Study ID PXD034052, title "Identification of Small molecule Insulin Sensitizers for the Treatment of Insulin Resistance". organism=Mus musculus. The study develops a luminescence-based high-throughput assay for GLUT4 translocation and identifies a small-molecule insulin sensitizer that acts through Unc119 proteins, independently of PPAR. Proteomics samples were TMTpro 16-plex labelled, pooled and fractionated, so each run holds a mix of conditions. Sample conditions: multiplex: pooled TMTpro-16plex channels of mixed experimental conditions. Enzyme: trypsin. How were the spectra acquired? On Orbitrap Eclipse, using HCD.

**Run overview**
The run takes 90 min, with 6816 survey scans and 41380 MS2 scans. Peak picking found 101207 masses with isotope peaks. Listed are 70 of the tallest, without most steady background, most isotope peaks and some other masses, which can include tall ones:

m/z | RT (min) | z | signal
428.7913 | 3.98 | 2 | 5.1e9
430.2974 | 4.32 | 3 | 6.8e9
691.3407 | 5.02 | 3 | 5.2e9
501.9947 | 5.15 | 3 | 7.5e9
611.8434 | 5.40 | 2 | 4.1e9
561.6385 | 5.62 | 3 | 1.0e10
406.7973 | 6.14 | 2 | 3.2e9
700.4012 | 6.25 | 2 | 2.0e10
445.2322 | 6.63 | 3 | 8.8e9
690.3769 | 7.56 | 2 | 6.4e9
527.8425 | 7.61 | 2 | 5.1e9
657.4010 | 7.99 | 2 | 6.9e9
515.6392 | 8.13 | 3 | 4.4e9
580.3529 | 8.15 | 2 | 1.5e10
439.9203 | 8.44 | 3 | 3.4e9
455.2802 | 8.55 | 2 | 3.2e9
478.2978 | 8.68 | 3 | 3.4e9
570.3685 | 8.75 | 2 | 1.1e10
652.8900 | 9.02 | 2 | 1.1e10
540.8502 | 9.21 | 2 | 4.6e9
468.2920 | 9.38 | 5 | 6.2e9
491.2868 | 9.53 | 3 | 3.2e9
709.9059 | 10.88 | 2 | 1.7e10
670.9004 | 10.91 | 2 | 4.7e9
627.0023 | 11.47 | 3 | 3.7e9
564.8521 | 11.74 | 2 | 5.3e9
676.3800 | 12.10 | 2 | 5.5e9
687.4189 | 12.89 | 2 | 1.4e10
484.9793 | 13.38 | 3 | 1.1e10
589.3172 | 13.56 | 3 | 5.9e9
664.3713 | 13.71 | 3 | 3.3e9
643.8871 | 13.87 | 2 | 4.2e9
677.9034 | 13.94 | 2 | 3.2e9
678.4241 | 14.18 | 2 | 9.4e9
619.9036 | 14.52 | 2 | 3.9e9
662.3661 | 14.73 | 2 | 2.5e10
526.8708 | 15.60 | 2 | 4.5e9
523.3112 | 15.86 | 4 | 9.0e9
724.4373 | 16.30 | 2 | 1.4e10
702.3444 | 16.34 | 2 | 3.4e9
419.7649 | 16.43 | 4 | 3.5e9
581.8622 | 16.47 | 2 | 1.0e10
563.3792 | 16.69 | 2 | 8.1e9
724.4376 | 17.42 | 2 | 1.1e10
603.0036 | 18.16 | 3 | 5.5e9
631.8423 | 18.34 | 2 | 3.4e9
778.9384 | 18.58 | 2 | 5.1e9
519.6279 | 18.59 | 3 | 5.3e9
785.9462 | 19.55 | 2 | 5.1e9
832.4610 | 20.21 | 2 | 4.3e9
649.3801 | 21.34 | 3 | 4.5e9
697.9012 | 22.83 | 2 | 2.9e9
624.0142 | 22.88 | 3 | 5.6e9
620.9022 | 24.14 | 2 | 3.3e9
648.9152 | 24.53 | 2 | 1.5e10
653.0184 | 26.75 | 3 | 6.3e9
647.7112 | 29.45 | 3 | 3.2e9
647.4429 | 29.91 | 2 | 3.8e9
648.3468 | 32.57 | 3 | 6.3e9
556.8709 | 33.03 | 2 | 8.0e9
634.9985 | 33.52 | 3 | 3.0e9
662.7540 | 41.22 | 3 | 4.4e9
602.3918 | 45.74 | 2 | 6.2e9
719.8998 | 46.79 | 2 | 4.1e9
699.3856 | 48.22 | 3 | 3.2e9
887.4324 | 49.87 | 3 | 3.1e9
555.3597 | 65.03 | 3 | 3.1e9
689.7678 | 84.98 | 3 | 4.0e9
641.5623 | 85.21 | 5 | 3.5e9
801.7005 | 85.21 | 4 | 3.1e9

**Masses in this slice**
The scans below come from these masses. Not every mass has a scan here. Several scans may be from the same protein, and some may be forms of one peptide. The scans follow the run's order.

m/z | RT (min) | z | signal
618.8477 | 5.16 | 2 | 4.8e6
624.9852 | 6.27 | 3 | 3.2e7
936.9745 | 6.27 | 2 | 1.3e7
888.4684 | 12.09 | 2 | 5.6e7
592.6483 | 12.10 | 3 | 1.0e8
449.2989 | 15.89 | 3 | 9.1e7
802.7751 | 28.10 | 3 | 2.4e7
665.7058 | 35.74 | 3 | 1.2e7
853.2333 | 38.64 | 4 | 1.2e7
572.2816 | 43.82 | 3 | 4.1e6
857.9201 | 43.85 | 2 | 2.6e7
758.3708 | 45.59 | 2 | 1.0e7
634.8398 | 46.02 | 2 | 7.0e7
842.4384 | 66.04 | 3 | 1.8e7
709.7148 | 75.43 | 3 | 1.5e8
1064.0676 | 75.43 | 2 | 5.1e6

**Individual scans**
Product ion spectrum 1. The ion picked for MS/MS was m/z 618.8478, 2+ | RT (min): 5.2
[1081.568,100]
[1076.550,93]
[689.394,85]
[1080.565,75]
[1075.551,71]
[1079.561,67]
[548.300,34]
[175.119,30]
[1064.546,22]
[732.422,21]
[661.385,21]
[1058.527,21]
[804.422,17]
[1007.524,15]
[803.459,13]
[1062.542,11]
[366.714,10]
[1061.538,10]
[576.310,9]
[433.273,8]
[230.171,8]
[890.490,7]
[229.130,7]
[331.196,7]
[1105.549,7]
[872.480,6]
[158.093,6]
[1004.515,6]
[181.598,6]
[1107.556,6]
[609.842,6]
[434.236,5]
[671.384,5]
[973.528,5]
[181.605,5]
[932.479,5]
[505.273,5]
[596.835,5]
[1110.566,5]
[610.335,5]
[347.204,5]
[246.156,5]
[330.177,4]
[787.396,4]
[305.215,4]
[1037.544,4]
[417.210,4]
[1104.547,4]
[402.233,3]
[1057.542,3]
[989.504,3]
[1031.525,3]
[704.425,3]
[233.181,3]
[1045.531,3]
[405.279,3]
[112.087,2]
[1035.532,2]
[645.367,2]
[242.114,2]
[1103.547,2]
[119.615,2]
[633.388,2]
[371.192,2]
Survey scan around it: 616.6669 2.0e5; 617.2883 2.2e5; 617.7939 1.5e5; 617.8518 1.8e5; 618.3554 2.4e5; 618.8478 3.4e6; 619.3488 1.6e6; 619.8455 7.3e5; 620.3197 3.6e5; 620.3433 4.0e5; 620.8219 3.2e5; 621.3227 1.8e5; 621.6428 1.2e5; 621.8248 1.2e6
ID: (+304.21)-QDLAASTAR (very strong, 99%)
Marked peaks:
[1081.568,100] "n/a"
[1076.550,93] "n/a"
[689.394,85] "y7"
[1080.565,75] "n/a"
[1075.551,71] "n/a"
[1079.561,67] "n/a"
[548.300,34] "b2"
[175.119,30] "y1"
[1064.546,22] "n/a"
[732.422,21] "b4"
[661.385,21] "b3"
[1058.527,21] "n/a"
[804.422,17] "y8"
[1007.524,15] "n/a"
[803.459,13] "b5"
[1062.542,11] "n/a"
[366.714,10] "n/a"
[1061.538,10] "n/a"
[576.310,9] "y6"
[433.273,8] "b1"
[230.171,8] "n/a"
[890.490,7] "b6"
[229.130,7] "y2-NH3"
[331.196,7] "n/a"
[1105.549,7] "n/a"
[872.480,6] "b6-H2O"
[158.093,6] "y1-NH3"
[1004.515,6] "n/a"
[181.598,6] "n/a"
[1107.556,6] "n/a"
[609.842,6] "p-H2O^2"
[434.236,5] "y4"
[671.384,5] "y7-H2O"
[973.528,5] "b7-H2O"
[181.605,5] "n/a"
[932.479,5] "n/a"
[505.273,5] "y5"
[596.835,5] "n/a"
[1110.566,5] "n/a"
[610.335,5] "p-NH3^2"
[347.204,5] "y3"
[246.156,5] "y2"
[330.177,4] "y3-NH3"
[787.396,4] "y8-NH3"
[305.215,4] "cleaved tag"
[1037.544,4] "n/a"
[417.210,4] "y4-NH3"
[1104.547,4] "n/a"
[402.233,3] "n/a"
[1057.542,3] "n/a"
[989.504,3] "n/a"
[1031.525,3] "n/a"
[704.425,3] "a4"
[233.181,3] "n/a"
[1045.531,3] "n/a"
[405.279,3] "a1"
[112.087,2] "immonium R-NH3"
[1035.532,2] "n/a"
[645.367,2] "n/a"
[242.114,2] "n/a"
[1103.547,2] "n/a"
[119.615,2] "n/a"
[633.388,2] "a3"
[371.192,2] "DLAA internal"

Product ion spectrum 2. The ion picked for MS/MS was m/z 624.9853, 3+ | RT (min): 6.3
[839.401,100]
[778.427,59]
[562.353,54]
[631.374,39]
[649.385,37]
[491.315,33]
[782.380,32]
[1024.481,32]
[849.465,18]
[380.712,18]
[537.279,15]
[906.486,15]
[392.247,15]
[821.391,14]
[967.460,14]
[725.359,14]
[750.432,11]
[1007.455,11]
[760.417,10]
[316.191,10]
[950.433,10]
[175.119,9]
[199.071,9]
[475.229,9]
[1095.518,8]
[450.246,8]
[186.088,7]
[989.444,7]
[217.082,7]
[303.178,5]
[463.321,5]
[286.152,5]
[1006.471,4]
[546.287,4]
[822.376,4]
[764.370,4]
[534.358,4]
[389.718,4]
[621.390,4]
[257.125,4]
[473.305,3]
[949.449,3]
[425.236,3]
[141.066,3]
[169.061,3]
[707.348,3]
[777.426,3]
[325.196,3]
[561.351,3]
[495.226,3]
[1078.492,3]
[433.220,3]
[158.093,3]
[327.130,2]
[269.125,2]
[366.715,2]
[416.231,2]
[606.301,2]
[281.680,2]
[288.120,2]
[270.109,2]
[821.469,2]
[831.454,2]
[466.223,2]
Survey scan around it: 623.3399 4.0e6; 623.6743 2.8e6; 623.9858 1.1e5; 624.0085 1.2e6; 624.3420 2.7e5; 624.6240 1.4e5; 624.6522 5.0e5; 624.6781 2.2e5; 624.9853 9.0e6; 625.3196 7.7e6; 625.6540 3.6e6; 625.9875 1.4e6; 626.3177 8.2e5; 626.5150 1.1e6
ID: (+304.21)-SVASEAGQGGTSSFQR (very strong, 99%)
Marked peaks:
[839.401,100] "y8"
[778.427,59] "b5"
[562.353,54] "b3"
[631.374,39] "b4-H2O"
[649.385,37] "b4"
[491.315,33] "b2"
[782.380,32] "y7"
[1024.481,32] "y10"
[849.465,18] "b6"
[380.712,18] "n/a"
[537.279,15] "y4"
[906.486,15] "b7"
[392.247,15] "b1"
[821.391,14] "y8-H2O"
[967.460,14] "y9"
[725.359,14] "y6"
[750.432,11] "a5"
[1007.455,11] "y10-NH3"
[760.417,10] "b5-H2O"
[316.191,10] "n/a"
[950.433,10] "y9-NH3"
[175.119,9] "y1"
[199.071,9] "SE-H2O internal"
[475.229,9] "y9-H2O^2"
[1095.518,8] "y11"
[450.246,8] "y3"
[186.088,7] "GQ internal"
[989.444,7] "n/a"
[217.082,7] "SE internal"
[303.178,5] "y2"
[463.321,5] "a2"
[286.152,5] "y2-NH3"
[1006.471,4] "y10-H2O"
[546.287,4] "n/a"
[822.376,4] "y8-NH3"
[764.370,4] "y7-H2O"
[534.358,4] "a3"
[389.718,4] "n/a"
[621.390,4] "a4"
[257.125,4] "AGQ internal"
[473.305,3] "b2-H2O"
[949.449,3] "y9-H2O"
[425.236,3] "n/a"
[141.066,3] "n/a"
[169.061,3] "n/a"
[707.348,3] "y6-H2O"
[777.426,3] "n/a"
[325.196,3] "n/a"
[561.351,3] "n/a"
[495.226,3] "n/a"
[1078.492,3] "y11-NH3"
[433.220,3] "y3-NH3"
[158.093,3] "y1-NH3"
[327.130,2] "n/a"
[269.125,2] "n/a"
[366.715,2] "n/a"
[416.231,2] "n/a"
[606.301,2] "y5-H2O"
[281.680,2] "n/a"
[288.120,2] "ASE internal"
[270.109,2] "ASE-H2O internal"
[821.469,2] "a6"
[831.454,2] "b6-H2O"
[466.223,2] "n/a"

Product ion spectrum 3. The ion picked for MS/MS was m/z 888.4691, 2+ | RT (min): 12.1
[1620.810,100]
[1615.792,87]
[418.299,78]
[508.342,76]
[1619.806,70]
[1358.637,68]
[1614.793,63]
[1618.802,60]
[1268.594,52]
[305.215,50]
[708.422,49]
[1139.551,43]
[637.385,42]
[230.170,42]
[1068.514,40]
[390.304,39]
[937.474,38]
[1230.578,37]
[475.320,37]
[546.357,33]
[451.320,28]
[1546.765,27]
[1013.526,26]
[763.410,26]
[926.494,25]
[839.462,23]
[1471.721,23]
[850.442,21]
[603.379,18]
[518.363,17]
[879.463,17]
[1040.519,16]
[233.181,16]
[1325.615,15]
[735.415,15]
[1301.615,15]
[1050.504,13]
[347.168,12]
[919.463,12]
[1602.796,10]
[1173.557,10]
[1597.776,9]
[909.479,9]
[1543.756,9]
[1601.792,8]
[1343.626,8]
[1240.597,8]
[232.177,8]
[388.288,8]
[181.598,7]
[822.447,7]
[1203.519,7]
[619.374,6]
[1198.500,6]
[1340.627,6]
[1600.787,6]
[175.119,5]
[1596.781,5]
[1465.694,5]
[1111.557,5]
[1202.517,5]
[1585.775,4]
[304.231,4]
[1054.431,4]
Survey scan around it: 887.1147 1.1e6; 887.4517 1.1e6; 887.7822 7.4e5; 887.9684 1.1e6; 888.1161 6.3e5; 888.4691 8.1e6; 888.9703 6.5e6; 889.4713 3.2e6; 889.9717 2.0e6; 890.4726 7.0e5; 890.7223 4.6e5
ID: (+304.21)-LGAGC(+57.02)SSMAEGK(+304.21) (very strong, 99%)
Marked peaks:
[1620.810,100] "n/a"
[1615.792,87] "n/a"
[418.299,78] "b1"
[508.342,76] "y2"
[1619.806,70] "n/a"
[1358.637,68] "y11"
[1614.793,63] "n/a"
[1618.802,60] "n/a"
[1268.594,52] "b10"
[305.215,50] "cleaved tag"
[708.422,49] "y4"
[1139.551,43] "b9"
[637.385,42] "y3"
[230.170,42] "n/a"
[1068.514,40] "b8"
[390.304,39] "a1"
[937.474,38] "b7"
[1230.578,37] "y9"
[475.320,37] "b2"
[546.357,33] "b3"
[451.320,28] "y1"
[1546.765,27] "n/a"
[1013.526,26] "y7"
[763.410,26] "b5"
[926.494,25] "y6"
[839.462,23] "y5"
[1471.721,23] "n/a"
[850.442,21] "b6"
[603.379,18] "b4"
[518.363,17] "a3"
[879.463,17] "p-H2O^2"
[1040.519,16] "a8"
[233.181,16] "n/a"
[1325.615,15] "b11"
[735.415,15] "a5"
[1301.615,15] "y10"
[1050.504,13] "b8-H2O"
[347.168,12] "n/a"
[919.463,12] "b7-H2O"
[1602.796,10] "n/a"
[1173.557,10] "y8"
[1597.776,9] "n/a"
[909.479,9] "a7"
[1543.756,9] "n/a"
[1601.792,8] "n/a"
[1343.626,8] "n/a"
[1240.597,8] "a10"
[232.177,8] "n/a"
[388.288,8] "n/a"
[181.598,7] "n/a"
[822.447,7] "a6"
[1203.519,7] "n/a"
[619.374,6] "y3-H2O"
[1198.500,6] "n/a"
[1340.627,6] "y11-H2O"
[1600.787,6] "n/a"
[175.119,5] "n/a"
[1596.781,5] "n/a"
[1465.694,5] "n/a"
[1111.557,5] "a9"
[1202.517,5] "n/a"
[1585.775,4] "n/a"
[304.231,4] "n/a"
[1054.431,4] "n/a"

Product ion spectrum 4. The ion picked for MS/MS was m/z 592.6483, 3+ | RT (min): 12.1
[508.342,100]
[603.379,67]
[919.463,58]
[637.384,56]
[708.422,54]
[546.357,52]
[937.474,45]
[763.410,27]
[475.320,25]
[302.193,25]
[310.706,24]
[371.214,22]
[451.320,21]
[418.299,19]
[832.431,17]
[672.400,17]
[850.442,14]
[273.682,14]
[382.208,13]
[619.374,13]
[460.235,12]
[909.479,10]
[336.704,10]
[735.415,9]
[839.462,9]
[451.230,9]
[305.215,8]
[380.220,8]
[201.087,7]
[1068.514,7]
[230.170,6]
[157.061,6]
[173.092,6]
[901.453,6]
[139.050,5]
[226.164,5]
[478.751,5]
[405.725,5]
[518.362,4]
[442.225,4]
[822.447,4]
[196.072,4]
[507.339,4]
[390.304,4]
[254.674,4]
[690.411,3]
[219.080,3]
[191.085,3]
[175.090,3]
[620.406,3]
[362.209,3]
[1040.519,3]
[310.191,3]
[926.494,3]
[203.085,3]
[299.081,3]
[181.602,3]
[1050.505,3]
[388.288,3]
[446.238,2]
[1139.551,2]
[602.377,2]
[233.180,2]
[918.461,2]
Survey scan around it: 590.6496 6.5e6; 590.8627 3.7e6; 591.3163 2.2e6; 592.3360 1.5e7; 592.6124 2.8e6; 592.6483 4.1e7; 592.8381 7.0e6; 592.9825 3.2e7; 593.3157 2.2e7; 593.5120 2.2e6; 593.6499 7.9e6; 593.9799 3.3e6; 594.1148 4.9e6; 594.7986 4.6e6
The same neutral mass as scan 3, at another charge and at about the same time. Recurring here: scan 3's b8, b9, y1, y2, y3, y4, y5 and y6.
ID: (+304.21)-LGAGC(+57.02)SSMAEGK(+304.21) (very strong, 99%)
Marked peaks:
[508.342,100] "y2"
[603.379,67] "b4"
[919.463,58] "b7-H2O"
[637.384,56] "y3"
[708.422,54] "y4"
[546.357,52] "b3"
[937.474,45] "b7"
[763.410,27] "b5"
[475.320,25] "b2"
[302.193,25] "n/a"
[310.706,24] "n/a"
[371.214,22] "n/a"
[451.320,21] "y1"
[418.299,19] "b1"
[832.431,17] "b6-H2O"
[672.400,17] "n/a"
[850.442,14] "b6"
[273.682,14] "n/a"
[382.208,13] "n/a"
[619.374,13] "y3-H2O"
[460.235,12] "n/a"
[909.479,10] "a7"
[336.704,10] "n/a"
[735.415,9] "a5"
[839.462,9] "y5"
[451.230,9] "n/a"
[305.215,8] "cleaved tag"
[380.220,8] "n/a"
[201.087,7] "AE internal"
[1068.514,7] "b8"
[230.170,6] "n/a"
[157.061,6] "n/a"
[173.092,6] "AE-CO internal"
[901.453,6] "n/a"
[139.050,5] "n/a"
[226.164,5] "y1^2"
[478.751,5] "n/a"
[405.725,5] "n/a"
[518.362,4] "a3"
[442.225,4] "n/a"
[822.447,4] "a6"
[196.072,4] "n/a"
[507.339,4] "n/a"
[390.304,4] "a1"
[254.674,4] "y2^2"
[690.411,3] "y4-H2O"
[219.080,3] "SM internal"
[191.085,3] "SM-CO internal"
[175.090,3] "MA-CO internal"
[620.406,3] "n/a"
[362.209,3] "n/a"
[1040.519,3] "a8"
[310.191,3] "y3-H2O^2"
[926.494,3] "y6"
[203.085,3] "MA internal"
[299.081,3] "n/a"
[181.602,3] "n/a"
[1050.505,3] "b8-H2O"
[388.288,3] "n/a"
[446.238,2] "n/a"
[1139.551,2] "b9"
[602.377,2] "n/a"
[233.180,2] "n/a"
[918.461,2] "n/a"

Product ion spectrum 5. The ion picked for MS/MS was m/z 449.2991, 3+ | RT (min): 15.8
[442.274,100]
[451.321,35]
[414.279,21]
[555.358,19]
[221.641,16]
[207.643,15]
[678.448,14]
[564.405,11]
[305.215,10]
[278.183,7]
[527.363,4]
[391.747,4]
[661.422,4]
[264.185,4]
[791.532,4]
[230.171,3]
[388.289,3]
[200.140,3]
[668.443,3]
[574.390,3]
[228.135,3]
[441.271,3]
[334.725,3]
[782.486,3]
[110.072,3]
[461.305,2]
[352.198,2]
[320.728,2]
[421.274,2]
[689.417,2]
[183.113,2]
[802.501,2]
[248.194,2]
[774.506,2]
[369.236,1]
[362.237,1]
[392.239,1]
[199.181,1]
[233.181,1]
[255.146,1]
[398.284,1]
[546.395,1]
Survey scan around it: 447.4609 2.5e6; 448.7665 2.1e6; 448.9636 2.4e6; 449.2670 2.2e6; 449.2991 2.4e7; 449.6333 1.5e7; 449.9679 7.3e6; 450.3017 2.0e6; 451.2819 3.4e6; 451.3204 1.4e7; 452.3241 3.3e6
ID: (+304.21)-HLIGGIK(+304.21) (strong, 85%)
Marked peaks:
[442.274,100] "b1"
[451.321,35] "y1"
[414.279,21] "a1"
[555.358,19] "b2"
[221.641,16] "b1^2"
[207.643,15] "n/a"
[678.448,14] "y4"
[564.405,11] "y2"
[305.215,10] "cleaved tag"
[278.183,7] "b2^2"
[527.363,4] "a2"
[391.747,4] "b5^2"
[661.422,4] "y4-NH3"
[264.185,4] "n/a"
[791.532,4] "y5"
[230.171,3] "n/a"
[388.289,3] "n/a"
[200.140,3] "n/a"
[668.443,3] "b3"
[574.390,3] "n/a"
[228.135,3] "IGG internal"
[441.271,3] "n/a"
[334.725,3] "b3^2"
[782.486,3] "b5"
[110.072,3] "immonium H"
[461.305,2] "n/a"
[352.198,2] "n/a"
[320.728,2] "n/a"
[421.274,2] "n/a"
[689.417,2] "n/a"
[183.113,2] "n/a"
[802.501,2] "n/a"
[248.194,2] "n/a"
[774.506,2] "y5-NH3"
[369.236,1] "n/a"
[362.237,1] "n/a"
[392.239,1] "n/a"
[199.181,1] "n/a"
[233.181,1] "n/a"
[255.146,1] "n/a"
[398.284,1] "n/a"
[546.395,1] "y2-H2O"

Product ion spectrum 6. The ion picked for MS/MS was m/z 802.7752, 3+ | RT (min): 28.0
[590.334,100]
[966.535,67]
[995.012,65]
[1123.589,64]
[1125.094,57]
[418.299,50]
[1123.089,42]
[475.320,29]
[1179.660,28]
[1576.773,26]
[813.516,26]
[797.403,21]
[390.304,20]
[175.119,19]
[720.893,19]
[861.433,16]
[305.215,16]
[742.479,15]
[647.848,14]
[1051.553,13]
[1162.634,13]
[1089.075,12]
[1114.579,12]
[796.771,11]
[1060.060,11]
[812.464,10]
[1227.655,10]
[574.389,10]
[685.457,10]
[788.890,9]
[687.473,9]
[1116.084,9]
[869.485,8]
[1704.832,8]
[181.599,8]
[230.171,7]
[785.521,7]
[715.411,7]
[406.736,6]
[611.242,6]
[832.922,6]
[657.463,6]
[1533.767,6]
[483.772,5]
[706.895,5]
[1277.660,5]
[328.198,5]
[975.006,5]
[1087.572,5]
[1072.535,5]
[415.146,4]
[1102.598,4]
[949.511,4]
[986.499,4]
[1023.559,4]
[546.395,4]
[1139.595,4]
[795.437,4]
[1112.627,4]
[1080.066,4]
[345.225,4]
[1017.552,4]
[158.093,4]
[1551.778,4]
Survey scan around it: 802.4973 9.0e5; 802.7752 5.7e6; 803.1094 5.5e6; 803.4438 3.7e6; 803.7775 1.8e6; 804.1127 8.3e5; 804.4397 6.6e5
ID: (+304.21)-IGPLAFLTASPEQVRAM(+15.99)ER (very weak, 35%)
Marked peaks:
[590.334,100] "n/a"
[966.535,67] "n/a"
[995.012,65] "y18^2"
[1123.589,64] "n/a"
[1125.094,57] "n/a"
[418.299,50] "b1"
[1123.089,42] "n/a"
[475.320,29] "b2"
[1179.660,28] "n/a"
[1576.773,26] "n/a"
[813.516,26] "n/a"
[797.403,21] "n/a"
[390.304,20] "a1"
[175.119,19] "y1"
[720.893,19] "n/a"
[861.433,16] "y15^2"
[305.215,16] "cleaved tag"
[742.479,15] "n/a"
[647.848,14] "n/a"
[1051.553,13] "n/a"
[1162.634,13] "n/a"
[1089.075,12] "n/a"
[1114.579,12] "n/a"
[796.771,11] "p-H2O^3"
[1060.060,11] "n/a"
[812.464,10] "n/a"
[1227.655,10] "n/a"
[574.389,10] "n/a"
[685.457,10] "b4"
[788.890,9] "n/a"
[687.473,9] "n/a"
[1116.084,9] "n/a"
[869.485,8] "n/a"
[1704.832,8] "y15-NH3"
[181.599,8] "n/a"
[230.171,7] "n/a"
[785.521,7] "n/a"
[715.411,7] "n/a"
[406.736,6] "n/a"
[611.242,6] "n/a"
[832.922,6] "n/a"
[657.463,6] "a4"
[1533.767,6] "n/a"
[483.772,5] "n/a"
[706.895,5] "n/a"
[1277.660,5] "n/a"
[328.198,5] "n/a"
[975.006,5] "n/a"
[1087.572,5] "n/a"
[1072.535,5] "n/a"
[415.146,4] "n/a"
[1102.598,4] "n/a"
[949.511,4] "n/a"
[986.499,4] "y18-NH3^2"
[1023.559,4] "n/a"
[546.395,4] "n/a"
[1139.595,4] "n/a"
[795.437,4] "n/a"
[1112.627,4] "n/a"
[1080.066,4] "n/a"
[345.225,4] "n/a"
[1017.552,4] "n/a"
[158.093,4] "y1-NH3"
[1551.778,4] "n/a"

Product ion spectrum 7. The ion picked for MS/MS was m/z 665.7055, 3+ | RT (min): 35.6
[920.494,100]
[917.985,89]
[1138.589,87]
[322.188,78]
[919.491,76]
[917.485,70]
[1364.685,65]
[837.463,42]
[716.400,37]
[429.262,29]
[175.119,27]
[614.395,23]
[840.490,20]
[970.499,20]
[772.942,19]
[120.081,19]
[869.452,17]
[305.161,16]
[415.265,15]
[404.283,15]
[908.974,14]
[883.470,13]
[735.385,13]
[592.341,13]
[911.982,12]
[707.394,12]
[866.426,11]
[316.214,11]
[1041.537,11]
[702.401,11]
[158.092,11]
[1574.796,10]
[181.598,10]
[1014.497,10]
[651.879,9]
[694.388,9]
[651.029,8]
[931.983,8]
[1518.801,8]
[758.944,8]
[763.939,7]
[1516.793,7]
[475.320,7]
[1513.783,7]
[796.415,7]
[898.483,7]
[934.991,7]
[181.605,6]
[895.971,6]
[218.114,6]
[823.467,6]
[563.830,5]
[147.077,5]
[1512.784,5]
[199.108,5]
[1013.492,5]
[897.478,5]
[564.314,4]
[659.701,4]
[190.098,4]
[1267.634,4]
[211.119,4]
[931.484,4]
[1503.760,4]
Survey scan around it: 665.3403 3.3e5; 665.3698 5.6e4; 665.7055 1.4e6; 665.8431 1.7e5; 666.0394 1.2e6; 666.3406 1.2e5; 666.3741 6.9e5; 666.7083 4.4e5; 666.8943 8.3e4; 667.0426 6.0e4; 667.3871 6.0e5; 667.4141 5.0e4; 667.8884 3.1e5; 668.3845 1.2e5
ID: (+304.21)-VARPEPATGFTLEFR (very strong, 99%)
Marked peaks:
[920.494,100] "n/a"
[917.985,89] "n/a"
[1138.589,87] "y10"
[322.188,78] "y2"
[919.491,76] "n/a"
[917.485,70] "n/a"
[1364.685,65] "y12"
[837.463,42] "b13^2"
[716.400,37] "b11^2"
[429.262,29] "b5^2"
[175.119,27] "y1"
[614.395,23] "b3-NH3"
[840.490,20] "b5-NH3"
[970.499,20] "y8"
[772.942,19] "b12^2"
[120.081,19] "immonium F"
[869.452,17] "y7"
[305.161,16] "y2-NH3"
[415.265,15] "n/a"
[404.283,15] "b1"
[908.974,14] "n/a"
[883.470,13] "n/a"
[735.385,13] "n/a"
[592.341,13] "b9^2"
[911.982,12] "n/a"
[707.394,12] "b11-H2O^2"
[866.426,11] "n/a"
[316.214,11] "b3^2"
[1041.537,11] "y9"
[702.401,11] "n/a"
[158.092,11] "y1-NH3"
[1574.796,10] "y14-NH3"
[181.598,10] "n/a"
[1014.497,10] "n/a"
[651.879,9] "n/a"
[694.388,9] "n/a"
[651.029,8] "n/a"
[931.983,8] "n/a"
[1518.801,8] "n/a"
[758.944,8] "n/a"
[763.939,7] "b12-H2O^2"
[1516.793,7] "n/a"
[475.320,7] "b2"
[1513.783,7] "n/a"
[796.415,7] "y14^2"
[898.483,7] "n/a"
[934.991,7] "n/a"
[181.605,6] "n/a"
[895.971,6] "n/a"
[218.114,6] "n/a"
[823.467,6] "n/a"
[563.830,5] "b8^2"
[147.077,5] "n/a"
[1512.784,5] "n/a"
[199.108,5] "n/a"
[1013.492,5] "n/a"
[897.478,5] "n/a"
[564.314,4] "y4"
[659.701,4] "p-H2O^3"
[190.098,4] "n/a"
[1267.634,4] "y11"
[211.119,4] "n/a"
[931.484,4] "n/a"
[1503.760,4] "y13-NH3"

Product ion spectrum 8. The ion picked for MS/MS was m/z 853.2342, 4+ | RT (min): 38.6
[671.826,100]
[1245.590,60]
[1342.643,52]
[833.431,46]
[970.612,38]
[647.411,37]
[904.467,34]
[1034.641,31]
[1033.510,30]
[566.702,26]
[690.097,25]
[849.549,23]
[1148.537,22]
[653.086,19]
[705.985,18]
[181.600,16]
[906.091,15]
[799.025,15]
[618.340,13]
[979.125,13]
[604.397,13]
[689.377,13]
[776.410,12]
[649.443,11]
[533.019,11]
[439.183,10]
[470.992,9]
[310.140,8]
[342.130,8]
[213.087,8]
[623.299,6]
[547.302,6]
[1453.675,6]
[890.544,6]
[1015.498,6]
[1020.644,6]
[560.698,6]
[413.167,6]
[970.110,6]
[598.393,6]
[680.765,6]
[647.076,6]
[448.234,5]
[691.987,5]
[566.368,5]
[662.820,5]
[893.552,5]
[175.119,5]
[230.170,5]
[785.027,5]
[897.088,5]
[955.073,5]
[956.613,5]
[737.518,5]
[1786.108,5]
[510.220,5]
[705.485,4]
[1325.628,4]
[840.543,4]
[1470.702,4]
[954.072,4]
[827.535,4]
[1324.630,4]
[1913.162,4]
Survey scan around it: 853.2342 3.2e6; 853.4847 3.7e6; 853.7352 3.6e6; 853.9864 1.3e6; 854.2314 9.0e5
ID: (+304.21)-K(+304.21)K(+304.21)QIWTLEQPPDEAGSAAVC(+57.02)LR (very strong, 99%)
Marked peaks:
[671.826,100] "y13^2"
[1245.590,60] "y12"
[1342.643,52] "y13"
[833.431,46] "y8"
[970.612,38] "b8^2"
[647.411,37] "b8^3"
[904.467,34] "y9"
[1034.641,31] "b9^2"
[1033.510,30] "y10"
[566.702,26] "b6^3"
[690.097,25] "b9^3"
[849.549,23] "b6^2"
[1148.537,22] "y11"
[653.086,19] "n/a"
[705.985,18] "b4^2"
[181.600,16] "n/a"
[906.091,15] "b7^2"
[799.025,15] "b5^2"
[618.340,13] "y5"
[979.125,13] "n/a"
[604.397,13] "b7^3"
[689.377,13] "y6"
[776.410,12] "y7"
[649.443,11] "b3^2"
[533.019,11] "b5^3"
[439.183,10] "PPDE internal"
[470.992,9] "b4^3"
[310.140,8] "PPD internal"
[342.130,8] "PDE internal"
[213.087,8] "PD internal"
[623.299,6] "y12^2"
[547.302,6] "y4"
[1453.675,6] "y14-NH3"
[890.544,6] "n/a"
[1015.498,6] "y10-H2O"
[1020.644,6] "n/a"
[560.698,6] "n/a"
[413.167,6] "PDEA internal"
[970.110,6] "n/a"
[598.393,6] "n/a"
[680.765,6] "n/a"
[647.076,6] "n/a"
[448.234,5] "y3"
[691.987,5] "n/a"
[566.368,5] "n/a"
[662.820,5] "y13-H2O^2"
[893.552,5] "n/a"
[175.119,5] "y1"
[230.170,5] "n/a"
[785.027,5] "n/a"
[897.088,5] "b7-H2O^2"
[955.073,5] "n/a"
[956.613,5] "n/a"
[737.518,5] "b1"
[1786.108,5] "n/a"
[510.220,5] "PPDEA internal"
[705.485,4] "n/a"
[1325.628,4] "y13-NH3"
[840.543,4] "b6-H2O^2"
[1470.702,4] "y14"
[954.072,4] "n/a"
[827.535,4] "n/a"
[1324.630,4] "y13-H2O"
[1913.162,4] "n/a"

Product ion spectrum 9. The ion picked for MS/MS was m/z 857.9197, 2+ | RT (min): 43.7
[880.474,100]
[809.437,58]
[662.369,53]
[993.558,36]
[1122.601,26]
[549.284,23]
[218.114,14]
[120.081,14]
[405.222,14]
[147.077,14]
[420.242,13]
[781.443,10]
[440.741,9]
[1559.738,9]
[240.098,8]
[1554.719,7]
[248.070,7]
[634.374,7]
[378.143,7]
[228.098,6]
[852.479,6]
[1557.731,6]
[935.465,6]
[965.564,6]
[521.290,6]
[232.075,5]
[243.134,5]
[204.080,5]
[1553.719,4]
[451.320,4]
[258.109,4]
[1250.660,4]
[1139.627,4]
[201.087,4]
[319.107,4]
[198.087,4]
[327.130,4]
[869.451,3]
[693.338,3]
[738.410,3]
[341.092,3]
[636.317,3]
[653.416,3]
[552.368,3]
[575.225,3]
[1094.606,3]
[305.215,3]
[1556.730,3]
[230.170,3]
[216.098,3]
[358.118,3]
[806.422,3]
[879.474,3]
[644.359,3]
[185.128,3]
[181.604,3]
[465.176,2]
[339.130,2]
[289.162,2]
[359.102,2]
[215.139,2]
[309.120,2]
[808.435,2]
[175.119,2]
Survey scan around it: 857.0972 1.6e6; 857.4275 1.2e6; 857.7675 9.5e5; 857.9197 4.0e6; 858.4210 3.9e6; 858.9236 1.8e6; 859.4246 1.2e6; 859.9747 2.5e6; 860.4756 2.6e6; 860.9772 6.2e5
ID: (+304.21)-DELFALEQSC(+57.02)AQ (very strong, 99%)
Marked peaks:
[880.474,100] "b5"
[809.437,58] "b4"
[662.369,53] "b3"
[993.558,36] "b6"
[1122.601,26] "b7"
[549.284,23] "b2"
[218.114,14] "y2"
[120.081,14] "immonium F"
[405.222,14] "n/a"
[147.077,14] "y1"
[420.242,13] "b1"
[781.443,10] "a4"
[440.741,9] "n/a"
[1559.738,9] "n/a"
[240.098,8] "EQ-H2O internal"
[1554.719,7] "n/a"
[248.070,7] "SC(+57.02) internal"
[634.374,7] "a3"
[378.143,7] "y3"
[228.098,6] "n/a"
[852.479,6] "a5"
[1557.731,6] "n/a"
[935.465,6] "n/a"
[965.564,6] "a6"
[521.290,6] "a2"
[232.075,5] "C(+57.02)A internal"
[243.134,5] "EL internal"
[204.080,5] "C(+57.02)A-CO internal"
[1553.719,4] "n/a"
[451.320,4] "n/a"
[258.109,4] "EQ internal"
[1250.660,4] "b8"
[1139.627,4] "n/a"
[201.087,4] "y2-NH3"
[319.107,4] "SC(+57.02)A internal"
[198.087,4] "QS-H2O internal"
[327.130,4] "n/a"
[869.451,3] "n/a"
[693.338,3] "n/a"
[738.410,3] "n/a"
[341.092,3] "n/a"
[636.317,3] "n/a"
[653.416,3] "n/a"
[552.368,3] "n/a"
[575.225,3] "y5-H2O"
[1094.606,3] "a7"
[305.215,3] "cleaved tag"
[1556.730,3] "n/a"
[230.170,3] "n/a"
[216.098,3] "QS internal"
[358.118,3] "n/a"
[806.422,3] "n/a"
[879.474,3] "n/a"
[644.359,3] "b3-H2O"
[185.128,3] "AL internal"
[181.604,3] "n/a"
[465.176,2] "y4"
[339.130,2] "n/a"
[289.162,2] "n/a"
[359.102,2] "n/a"
[215.139,2] "EL-CO internal"
[309.120,2] "n/a"
[808.435,2] "n/a"
[175.119,2] "n/a"

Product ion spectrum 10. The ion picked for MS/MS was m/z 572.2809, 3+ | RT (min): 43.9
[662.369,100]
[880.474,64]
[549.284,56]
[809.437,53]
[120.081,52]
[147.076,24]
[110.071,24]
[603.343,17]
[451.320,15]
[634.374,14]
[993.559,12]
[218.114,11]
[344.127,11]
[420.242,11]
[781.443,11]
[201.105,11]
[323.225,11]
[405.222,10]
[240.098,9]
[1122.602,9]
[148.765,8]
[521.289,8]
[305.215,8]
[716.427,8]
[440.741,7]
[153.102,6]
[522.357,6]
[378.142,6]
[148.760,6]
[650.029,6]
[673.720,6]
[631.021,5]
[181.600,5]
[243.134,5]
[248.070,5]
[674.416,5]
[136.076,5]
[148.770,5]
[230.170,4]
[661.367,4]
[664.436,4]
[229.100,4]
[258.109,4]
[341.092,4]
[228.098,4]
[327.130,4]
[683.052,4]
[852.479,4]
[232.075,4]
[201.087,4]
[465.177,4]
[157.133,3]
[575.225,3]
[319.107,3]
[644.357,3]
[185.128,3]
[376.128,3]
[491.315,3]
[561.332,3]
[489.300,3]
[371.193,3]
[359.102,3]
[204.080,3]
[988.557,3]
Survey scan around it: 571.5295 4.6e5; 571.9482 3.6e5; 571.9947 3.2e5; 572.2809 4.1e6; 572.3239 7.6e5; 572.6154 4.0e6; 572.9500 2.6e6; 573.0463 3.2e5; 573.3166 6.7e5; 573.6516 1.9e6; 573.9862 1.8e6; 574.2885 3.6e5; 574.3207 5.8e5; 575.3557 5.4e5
Same neutral mass as scan 9, at another charge and at about the same time. The peaks in common include scan 9's b4, b5, b6, b7, y1, y2, y3 and y4.
ID: (+304.21)-DELFALEQSC(+57.02)AQ (very strong, 99%)
Marked peaks:
[662.369,100] "b3"
[880.474,64] "b5"
[549.284,56] "b2"
[809.437,53] "b4"
[120.081,52] "immonium F"
[147.076,24] "y1"
[110.071,24] "n/a"
[603.343,17] "n/a"
[451.320,15] "n/a"
[634.374,14] "a3"
[993.559,12] "b6"
[218.114,11] "y2"
[344.127,11] "n/a"
[420.242,11] "b1"
[781.443,11] "a4"
[201.105,11] "n/a"
[323.225,11] "n/a"
[405.222,10] "n/a"
[240.098,9] "EQ-H2O internal"
[1122.602,9] "b7"
[148.765,8] "n/a"
[521.289,8] "a2"
[305.215,8] "cleaved tag"
[716.427,8] "n/a"
[440.741,7] "n/a"
[153.102,6] "n/a"
[522.357,6] "n/a"
[378.142,6] "y3"
[148.760,6] "n/a"
[650.029,6] "n/a"
[673.720,6] "n/a"
[631.021,5] "n/a"
[181.600,5] "n/a"
[243.134,5] "EL internal"
[248.070,5] "SC(+57.02) internal"
[674.416,5] "n/a"
[136.076,5] "n/a"
[148.770,5] "n/a"
[230.170,4] "n/a"
[661.367,4] "n/a"
[664.436,4] "n/a"
[229.100,4] "n/a"
[258.109,4] "EQ internal"
[341.092,4] "n/a"
[228.098,4] "n/a"
[327.130,4] "n/a"
[683.052,4] "n/a"
[852.479,4] "a5"
[232.075,4] "C(+57.02)A internal"
[201.087,4] "y2-NH3"
[465.177,4] "y4"
[157.133,3] "AL-CO internal"
[575.225,3] "y5-H2O"
[319.107,3] "SC(+57.02)A internal"
[644.357,3] "b3-H2O"
[185.128,3] "AL internal"
[376.128,3] "QSC(+57.02) internal"
[491.315,3] "n/a"
[561.332,3] "n/a"
[489.300,3] "n/a"
[371.193,3] "LEQ internal"
[359.102,3] "n/a"
[204.080,3] "C(+57.02)A-CO internal"
[988.557,3] "n/a"

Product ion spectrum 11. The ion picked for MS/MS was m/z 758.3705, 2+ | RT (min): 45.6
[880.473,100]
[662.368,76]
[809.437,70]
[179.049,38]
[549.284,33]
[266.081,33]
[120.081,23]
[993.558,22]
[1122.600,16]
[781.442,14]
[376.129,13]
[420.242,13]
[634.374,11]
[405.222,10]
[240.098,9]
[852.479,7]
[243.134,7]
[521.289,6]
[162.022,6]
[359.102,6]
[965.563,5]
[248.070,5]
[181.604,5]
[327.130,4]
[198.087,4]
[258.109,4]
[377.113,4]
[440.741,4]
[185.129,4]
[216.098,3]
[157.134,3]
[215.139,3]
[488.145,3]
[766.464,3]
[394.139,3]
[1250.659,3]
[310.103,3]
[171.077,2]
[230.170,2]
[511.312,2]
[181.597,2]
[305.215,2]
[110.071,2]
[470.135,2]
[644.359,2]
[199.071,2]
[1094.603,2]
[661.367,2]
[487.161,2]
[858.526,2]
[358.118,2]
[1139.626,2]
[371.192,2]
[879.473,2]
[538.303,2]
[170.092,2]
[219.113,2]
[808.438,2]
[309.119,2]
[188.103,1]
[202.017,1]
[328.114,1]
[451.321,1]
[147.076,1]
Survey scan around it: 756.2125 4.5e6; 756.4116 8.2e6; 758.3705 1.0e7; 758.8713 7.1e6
Against scan 10, this peptide measures about 199.09 Da lighter. The peaks in common include that scan's b1, b2, b3, b4, b5, b6 and b7. Shifted by that mass: that scan's y3 to 179.049 (y1 here), y4 to 266.081 (y2 here).
ID: (+304.21)-DELFALEQSC(+57.02) (very strong, 99%)
Marked peaks:
[880.473,100] "b5"
[662.368,76] "b3"
[809.437,70] "b4"
[179.049,38] "y1"
[549.284,33] "b2"
[266.081,33] "y2"
[120.081,23] "immonium F"
[993.558,22] "b6"
[1122.600,16] "b7"
[781.442,14] "a4"
[376.129,13] "y3-H2O"
[420.242,13] "b1"
[634.374,11] "a3"
[405.222,10] "n/a"
[240.098,9] "EQ-H2O internal"
[852.479,7] "a5"
[243.134,7] "EL internal"
[521.289,6] "a2"
[162.022,6] "n/a"
[359.102,6] "n/a"
[965.563,5] "a6"
[248.070,5] "y2-H2O"
[181.604,5] "n/a"
[327.130,4] "n/a"
[198.087,4] "QS-H2O internal"
[258.109,4] "EQ internal"
[377.113,4] "y3-NH3"
[440.741,4] "n/a"
[185.129,4] "AL internal"
[216.098,3] "QS internal"
[157.134,3] "AL-CO internal"
[215.139,3] "EL-CO internal"
[488.145,3] "n/a"
[766.464,3] "n/a"
[394.139,3] "y3"
[1250.659,3] "b8"
[310.103,3] "n/a"
[171.077,2] "n/a"
[230.170,2] "n/a"
[511.312,2] "n/a"
[181.597,2] "n/a"
[305.215,2] "cleaved tag"
[110.071,2] "n/a"
[470.135,2] "n/a"
[644.359,2] "b3-H2O"
[199.071,2] "n/a"
[1094.603,2] "a7"
[661.367,2] "n/a"
[487.161,2] "n/a"
[858.526,2] "n/a"
[358.118,2] "n/a"
[1139.626,2] "n/a"
[371.192,2] "LEQ internal"
[879.473,2] "n/a"
[538.303,2] "n/a"
[170.092,2] "n/a"
[219.113,2] "FA internal"
[808.438,2] "n/a"
[309.119,2] "n/a"
[188.103,1] "QS-CO internal"
[202.017,1] "n/a"
[328.114,1] "n/a"
[451.321,1] "n/a"
[147.076,1] "n/a"

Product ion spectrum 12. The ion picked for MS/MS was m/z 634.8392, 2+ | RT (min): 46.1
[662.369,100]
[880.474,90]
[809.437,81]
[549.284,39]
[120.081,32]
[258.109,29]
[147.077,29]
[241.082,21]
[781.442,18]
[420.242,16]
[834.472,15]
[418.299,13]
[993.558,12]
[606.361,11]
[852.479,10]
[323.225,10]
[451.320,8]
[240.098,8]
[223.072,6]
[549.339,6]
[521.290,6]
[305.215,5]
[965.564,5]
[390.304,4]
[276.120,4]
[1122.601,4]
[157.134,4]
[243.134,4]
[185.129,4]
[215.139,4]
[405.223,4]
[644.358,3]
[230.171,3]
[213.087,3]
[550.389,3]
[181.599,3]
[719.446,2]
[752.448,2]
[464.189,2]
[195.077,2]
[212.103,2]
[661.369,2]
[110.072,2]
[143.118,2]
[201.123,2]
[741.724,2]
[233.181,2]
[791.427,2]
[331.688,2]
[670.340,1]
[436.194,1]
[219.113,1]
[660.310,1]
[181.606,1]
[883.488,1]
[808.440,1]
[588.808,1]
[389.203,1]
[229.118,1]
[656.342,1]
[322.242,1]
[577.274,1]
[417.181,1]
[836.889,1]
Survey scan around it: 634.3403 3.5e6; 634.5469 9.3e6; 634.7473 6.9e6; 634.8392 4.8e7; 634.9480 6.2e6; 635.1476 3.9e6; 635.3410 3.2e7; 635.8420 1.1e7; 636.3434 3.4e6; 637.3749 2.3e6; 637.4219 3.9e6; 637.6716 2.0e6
Against scan 11, this peptide measures about 247.06 Da lighter. Recurring here: scan 11's b1, b2, b3, b4, b5, b6 and b7. Moved by the same mass: that scan's y3 to 147.077 (y1 here).
ID: (+304.21)-DELFALEQ (very strong, 99%)
Marked peaks:
[662.369,100] "b3"
[880.474,90] "b5"
[809.437,81] "b4"
[549.284,39] "b2"
[120.081,32] "immonium F"
[258.109,29] "y2-H2O"
[147.077,29] "y1"
[241.082,21] "n/a"
[781.442,18] "a4"
[420.242,16] "b1"
[834.472,15] "n/a"
[418.299,13] "n/a"
[993.558,12] "b6"
[606.361,11] "n/a"
[852.479,10] "a5"
[323.225,10] "n/a"
[451.320,8] "n/a"
[240.098,8] "n/a"
[223.072,6] "n/a"
[549.339,6] "n/a"
[521.290,6] "a2"
[305.215,5] "cleaved tag"
[965.564,5] "a6"
[390.304,4] "n/a"
[276.120,4] "y2"
[1122.601,4] "b7"
[157.134,4] "AL-CO internal"
[243.134,4] "EL internal"
[185.129,4] "AL internal"
[215.139,4] "EL-CO internal"
[405.223,4] "n/a"
[644.358,3] "b3-H2O"
[230.171,3] "n/a"
[213.087,3] "n/a"
[550.389,3] "n/a"
[181.599,3] "n/a"
[719.446,2] "n/a"
[752.448,2] "n/a"
[464.189,2] "n/a"
[195.077,2] "n/a"
[212.103,2] "n/a"
[661.369,2] "n/a"
[110.072,2] "n/a"
[143.118,2] "n/a"
[201.123,2] "n/a"
[741.724,2] "n/a"
[233.181,2] "n/a"
[791.427,2] "b4-H2O"
[331.688,2] "n/a"
[670.340,1] "n/a"
[436.194,1] "n/a"
[219.113,1] "FA internal"
[660.310,1] "n/a"
[181.606,1] "n/a"
[883.488,1] "n/a"
[808.440,1] "n/a"
[588.808,1] "n/a"
[389.203,1] "y3"
[229.118,1] "n/a"
[656.342,1] "n/a"
[322.242,1] "n/a"
[577.274,1] "n/a"
[417.181,1] "n/a"
[836.889,1] "n/a"

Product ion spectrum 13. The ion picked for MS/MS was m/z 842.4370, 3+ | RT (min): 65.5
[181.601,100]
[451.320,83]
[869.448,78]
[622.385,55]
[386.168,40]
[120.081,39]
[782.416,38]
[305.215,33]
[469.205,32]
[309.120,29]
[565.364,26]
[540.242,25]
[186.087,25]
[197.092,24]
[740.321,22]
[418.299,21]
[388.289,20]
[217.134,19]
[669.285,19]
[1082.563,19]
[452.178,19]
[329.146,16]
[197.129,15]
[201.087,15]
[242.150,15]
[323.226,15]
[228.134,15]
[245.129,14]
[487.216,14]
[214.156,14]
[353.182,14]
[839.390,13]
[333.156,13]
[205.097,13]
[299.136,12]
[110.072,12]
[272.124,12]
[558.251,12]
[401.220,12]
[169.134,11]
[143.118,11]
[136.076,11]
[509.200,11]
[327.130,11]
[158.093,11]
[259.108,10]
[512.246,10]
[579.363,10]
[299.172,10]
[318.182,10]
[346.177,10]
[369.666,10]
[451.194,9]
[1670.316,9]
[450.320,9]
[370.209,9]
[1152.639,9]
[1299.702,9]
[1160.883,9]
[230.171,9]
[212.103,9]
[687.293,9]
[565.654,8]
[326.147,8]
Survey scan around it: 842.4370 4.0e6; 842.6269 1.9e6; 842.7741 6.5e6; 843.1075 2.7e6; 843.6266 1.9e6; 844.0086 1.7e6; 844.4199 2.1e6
ID: (+42.01)-TANGTAEAVQIQFGLISC(+57.02)GNK(+304.21) (very strong, 99%)
Marked peaks:
[181.601,100] "n/a"
[451.320,83] "y1"
[869.448,78] "y5"
[622.385,55] "y3"
[386.168,40] "b4"
[120.081,39] "immonium F"
[782.416,38] "y4"
[305.215,33] "cleaved tag"
[469.205,32] "b5-H2O"
[309.120,29] "n/a"
[565.364,26] "y2"
[540.242,25] "b6-H2O"
[186.087,25] "AN internal"
[197.092,24] "b2-H2O"
[740.321,22] "b8-H2O"
[418.299,21] "n/a"
[388.289,20] "n/a"
[217.134,19] "n/a"
[669.285,19] "b7-H2O"
[1082.563,19] "n/a"
[452.178,19] "n/a"
[329.146,16] "b3"
[197.129,15] "n/a"
[201.087,15] "AE internal"
[242.150,15] "QI internal"
[323.226,15] "n/a"
[228.134,15] "VQ internal"
[245.129,14] "n/a"
[487.216,14] "b5"
[214.156,14] "QI-CO internal"
[353.182,14] "n/a"
[839.390,13] "b9-H2O"
[333.156,13] "QFG internal"
[205.097,13] "FG internal"
[299.136,12] "n/a"
[110.072,12] "n/a"
[272.124,12] "AEA internal"
[558.251,12] "b6"
[401.220,12] "n/a"
[169.134,11] "n/a"
[143.118,11] "n/a"
[136.076,11] "n/a"
[509.200,11] "n/a"
[327.130,11] "n/a"
[158.093,11] "AN-CO internal"
[259.108,10] "n/a"
[512.246,10] "n/a"
[579.363,10] "n/a"
[299.172,10] "AVQ internal"
[318.182,10] "FGL internal"
[346.177,10] "n/a"
[369.666,10] "n/a"
[451.194,9] "n/a"
[1670.316,9] "n/a"
[450.320,9] "n/a"
[370.209,9] "QIQ internal"
[1152.639,9] "y8"
[1299.702,9] "y9"
[1160.883,9] "n/a"
[230.171,9] "n/a"
[212.103,9] "n/a"
[687.293,9] "b7"
[565.654,8] "n/a"
[326.147,8] "n/a"

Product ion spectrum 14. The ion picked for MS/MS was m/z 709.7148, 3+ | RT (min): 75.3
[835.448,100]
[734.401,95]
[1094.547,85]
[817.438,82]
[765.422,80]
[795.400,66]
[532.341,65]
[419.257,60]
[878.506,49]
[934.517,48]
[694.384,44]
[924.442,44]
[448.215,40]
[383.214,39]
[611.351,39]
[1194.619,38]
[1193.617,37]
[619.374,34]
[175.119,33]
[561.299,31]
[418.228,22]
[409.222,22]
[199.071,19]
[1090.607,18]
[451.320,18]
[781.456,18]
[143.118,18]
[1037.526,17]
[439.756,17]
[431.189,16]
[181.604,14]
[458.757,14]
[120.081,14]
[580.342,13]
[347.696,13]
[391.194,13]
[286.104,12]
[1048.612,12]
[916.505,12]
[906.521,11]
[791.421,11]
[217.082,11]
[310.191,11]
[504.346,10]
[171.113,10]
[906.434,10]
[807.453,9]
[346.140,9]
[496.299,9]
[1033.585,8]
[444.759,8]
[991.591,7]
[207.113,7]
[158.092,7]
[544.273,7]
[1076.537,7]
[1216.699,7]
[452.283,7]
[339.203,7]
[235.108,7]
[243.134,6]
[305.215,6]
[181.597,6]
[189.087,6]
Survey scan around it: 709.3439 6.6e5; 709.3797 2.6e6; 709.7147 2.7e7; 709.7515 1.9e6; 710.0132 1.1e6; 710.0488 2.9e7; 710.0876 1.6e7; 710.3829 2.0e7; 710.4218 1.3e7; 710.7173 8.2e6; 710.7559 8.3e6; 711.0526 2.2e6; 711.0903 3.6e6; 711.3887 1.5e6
ID: (+304.21)-NLSDTVVGLESFIGSER (very strong, 99%)
Marked peaks:
[835.448,100] "b5"
[734.401,95] "b4"
[1094.547,85] "y10"
[817.438,82] "b5-H2O"
[765.422,80] "n/a"
[795.400,66] "y7"
[532.341,65] "b2"
[419.257,60] "b1"
[878.506,49] "n/a"
[934.517,48] "b6"
[694.384,44] "n/a"
[924.442,44] "y8"
[448.215,40] "y4"
[383.214,39] "n/a"
[611.351,39] "n/a"
[1194.619,38] "y11+i"
[1193.617,37] "y11"
[619.374,34] "b3"
[175.119,33] "y1"
[561.299,31] "y5"
[418.228,22] "n/a"
[409.222,22] "n/a"
[199.071,19] "DT-H2O internal"
[1090.607,18] "b8"
[451.320,18] "n/a"
[781.456,18] "n/a"
[143.118,18] "GL-CO internal"
[1037.526,17] "y9"
[439.756,17] "n/a"
[431.189,16] "y4-NH3"
[181.604,14] "n/a"
[458.757,14] "n/a"
[120.081,14] "immonium F"
[580.342,13] "n/a"
[347.696,13] "n/a"
[391.194,13] "y3"
[286.104,12] "n/a"
[1048.612,12] "n/a"
[916.505,12] "b6-H2O"
[906.521,11] "a6"
[791.421,11] "n/a"
[217.082,11] "DT internal"
[310.191,11] "n/a"
[504.346,10] "a2"
[171.113,10] "GL internal"
[906.434,10] "y8-H2O"
[807.453,9] "a5"
[346.140,9] "n/a"
[496.299,9] "n/a"
[1033.585,8] "b7"
[444.759,8] "n/a"
[991.591,7] "n/a"
[207.113,7] "SF-CO internal"
[158.092,7] "y1-NH3"
[544.273,7] "y5-NH3"
[1076.537,7] "y10-H2O"
[1216.699,7] "n/a"
[452.283,7] "n/a"
[339.203,7] "n/a"
[235.108,7] "SF internal"
[243.134,6] "LE internal"
[305.215,6] "cleaved tag"
[181.597,6] "n/a"
[189.087,6] "DT-CO internal"

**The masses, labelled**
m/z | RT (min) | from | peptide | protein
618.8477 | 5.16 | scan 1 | (+304.21)-QDLAASTAR | Elp4
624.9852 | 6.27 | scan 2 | (+304.21)-SVASEAGQGGTSSFQR | Elp4
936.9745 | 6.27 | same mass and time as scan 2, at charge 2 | (+304.21)-SVASEAGQGGTSSFQR | Elp4
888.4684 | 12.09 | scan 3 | (+304.21)-LGAGC(+57.02)SSMAEGK(+304.21) | Elp4
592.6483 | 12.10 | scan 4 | (+304.21)-LGAGC(+57.02)SSMAEGK(+304.21) | Elp4
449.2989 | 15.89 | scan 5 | (+304.21)-HLIGGIK(+304.21) | Fbh1
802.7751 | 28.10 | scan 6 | (+304.21)-IGPLAFLTASPEQVRAM(+15.99)ER (only a guess) | Fbh1, if the peptide is right
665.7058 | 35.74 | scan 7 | (+304.21)-VARPEPATGFTLEFR | Fscn1
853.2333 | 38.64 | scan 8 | (+304.21)-K(+304.21)K(+304.21)QIWTLEQPPDEAGSAAVC(+57.02)LR | Fscn1
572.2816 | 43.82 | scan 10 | (+304.21)-DELFALEQSC(+57.02)AQ | Fscn1
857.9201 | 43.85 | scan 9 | (+304.21)-DELFALEQSC(+57.02)AQ | Fscn1
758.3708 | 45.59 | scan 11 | (+304.21)-DELFALEQSC(+57.02) | Fscn1
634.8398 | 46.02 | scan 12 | (+304.21)-DELFALEQ | Fscn1
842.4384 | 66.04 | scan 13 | (+42.01)-TANGTAEAVQIQFGLISC(+57.02)GNK(+304.21) | Fscn1
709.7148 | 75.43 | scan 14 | (+304.21)-NLSDTVVGLESFIGSER | Elp4
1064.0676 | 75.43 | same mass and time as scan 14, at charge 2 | (+304.21)-NLSDTVVGLESFIGSER | Elp4

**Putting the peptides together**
- Scans 1, 2, 3, 4 and 14: 4 peptides of Elongator complex protein 4 (Elp4, Q9ER73). These scans cover residues 16-31, 317-333 and 397-417 of its 422 residues.
- Scans 7, 8, 9, 10, 11, 12 and 13: 6 peptides of Fascin (Fscn1, Q61553). These scans cover residues 2-22, 42-63, 203-217 and 251-262 of its 493 residues.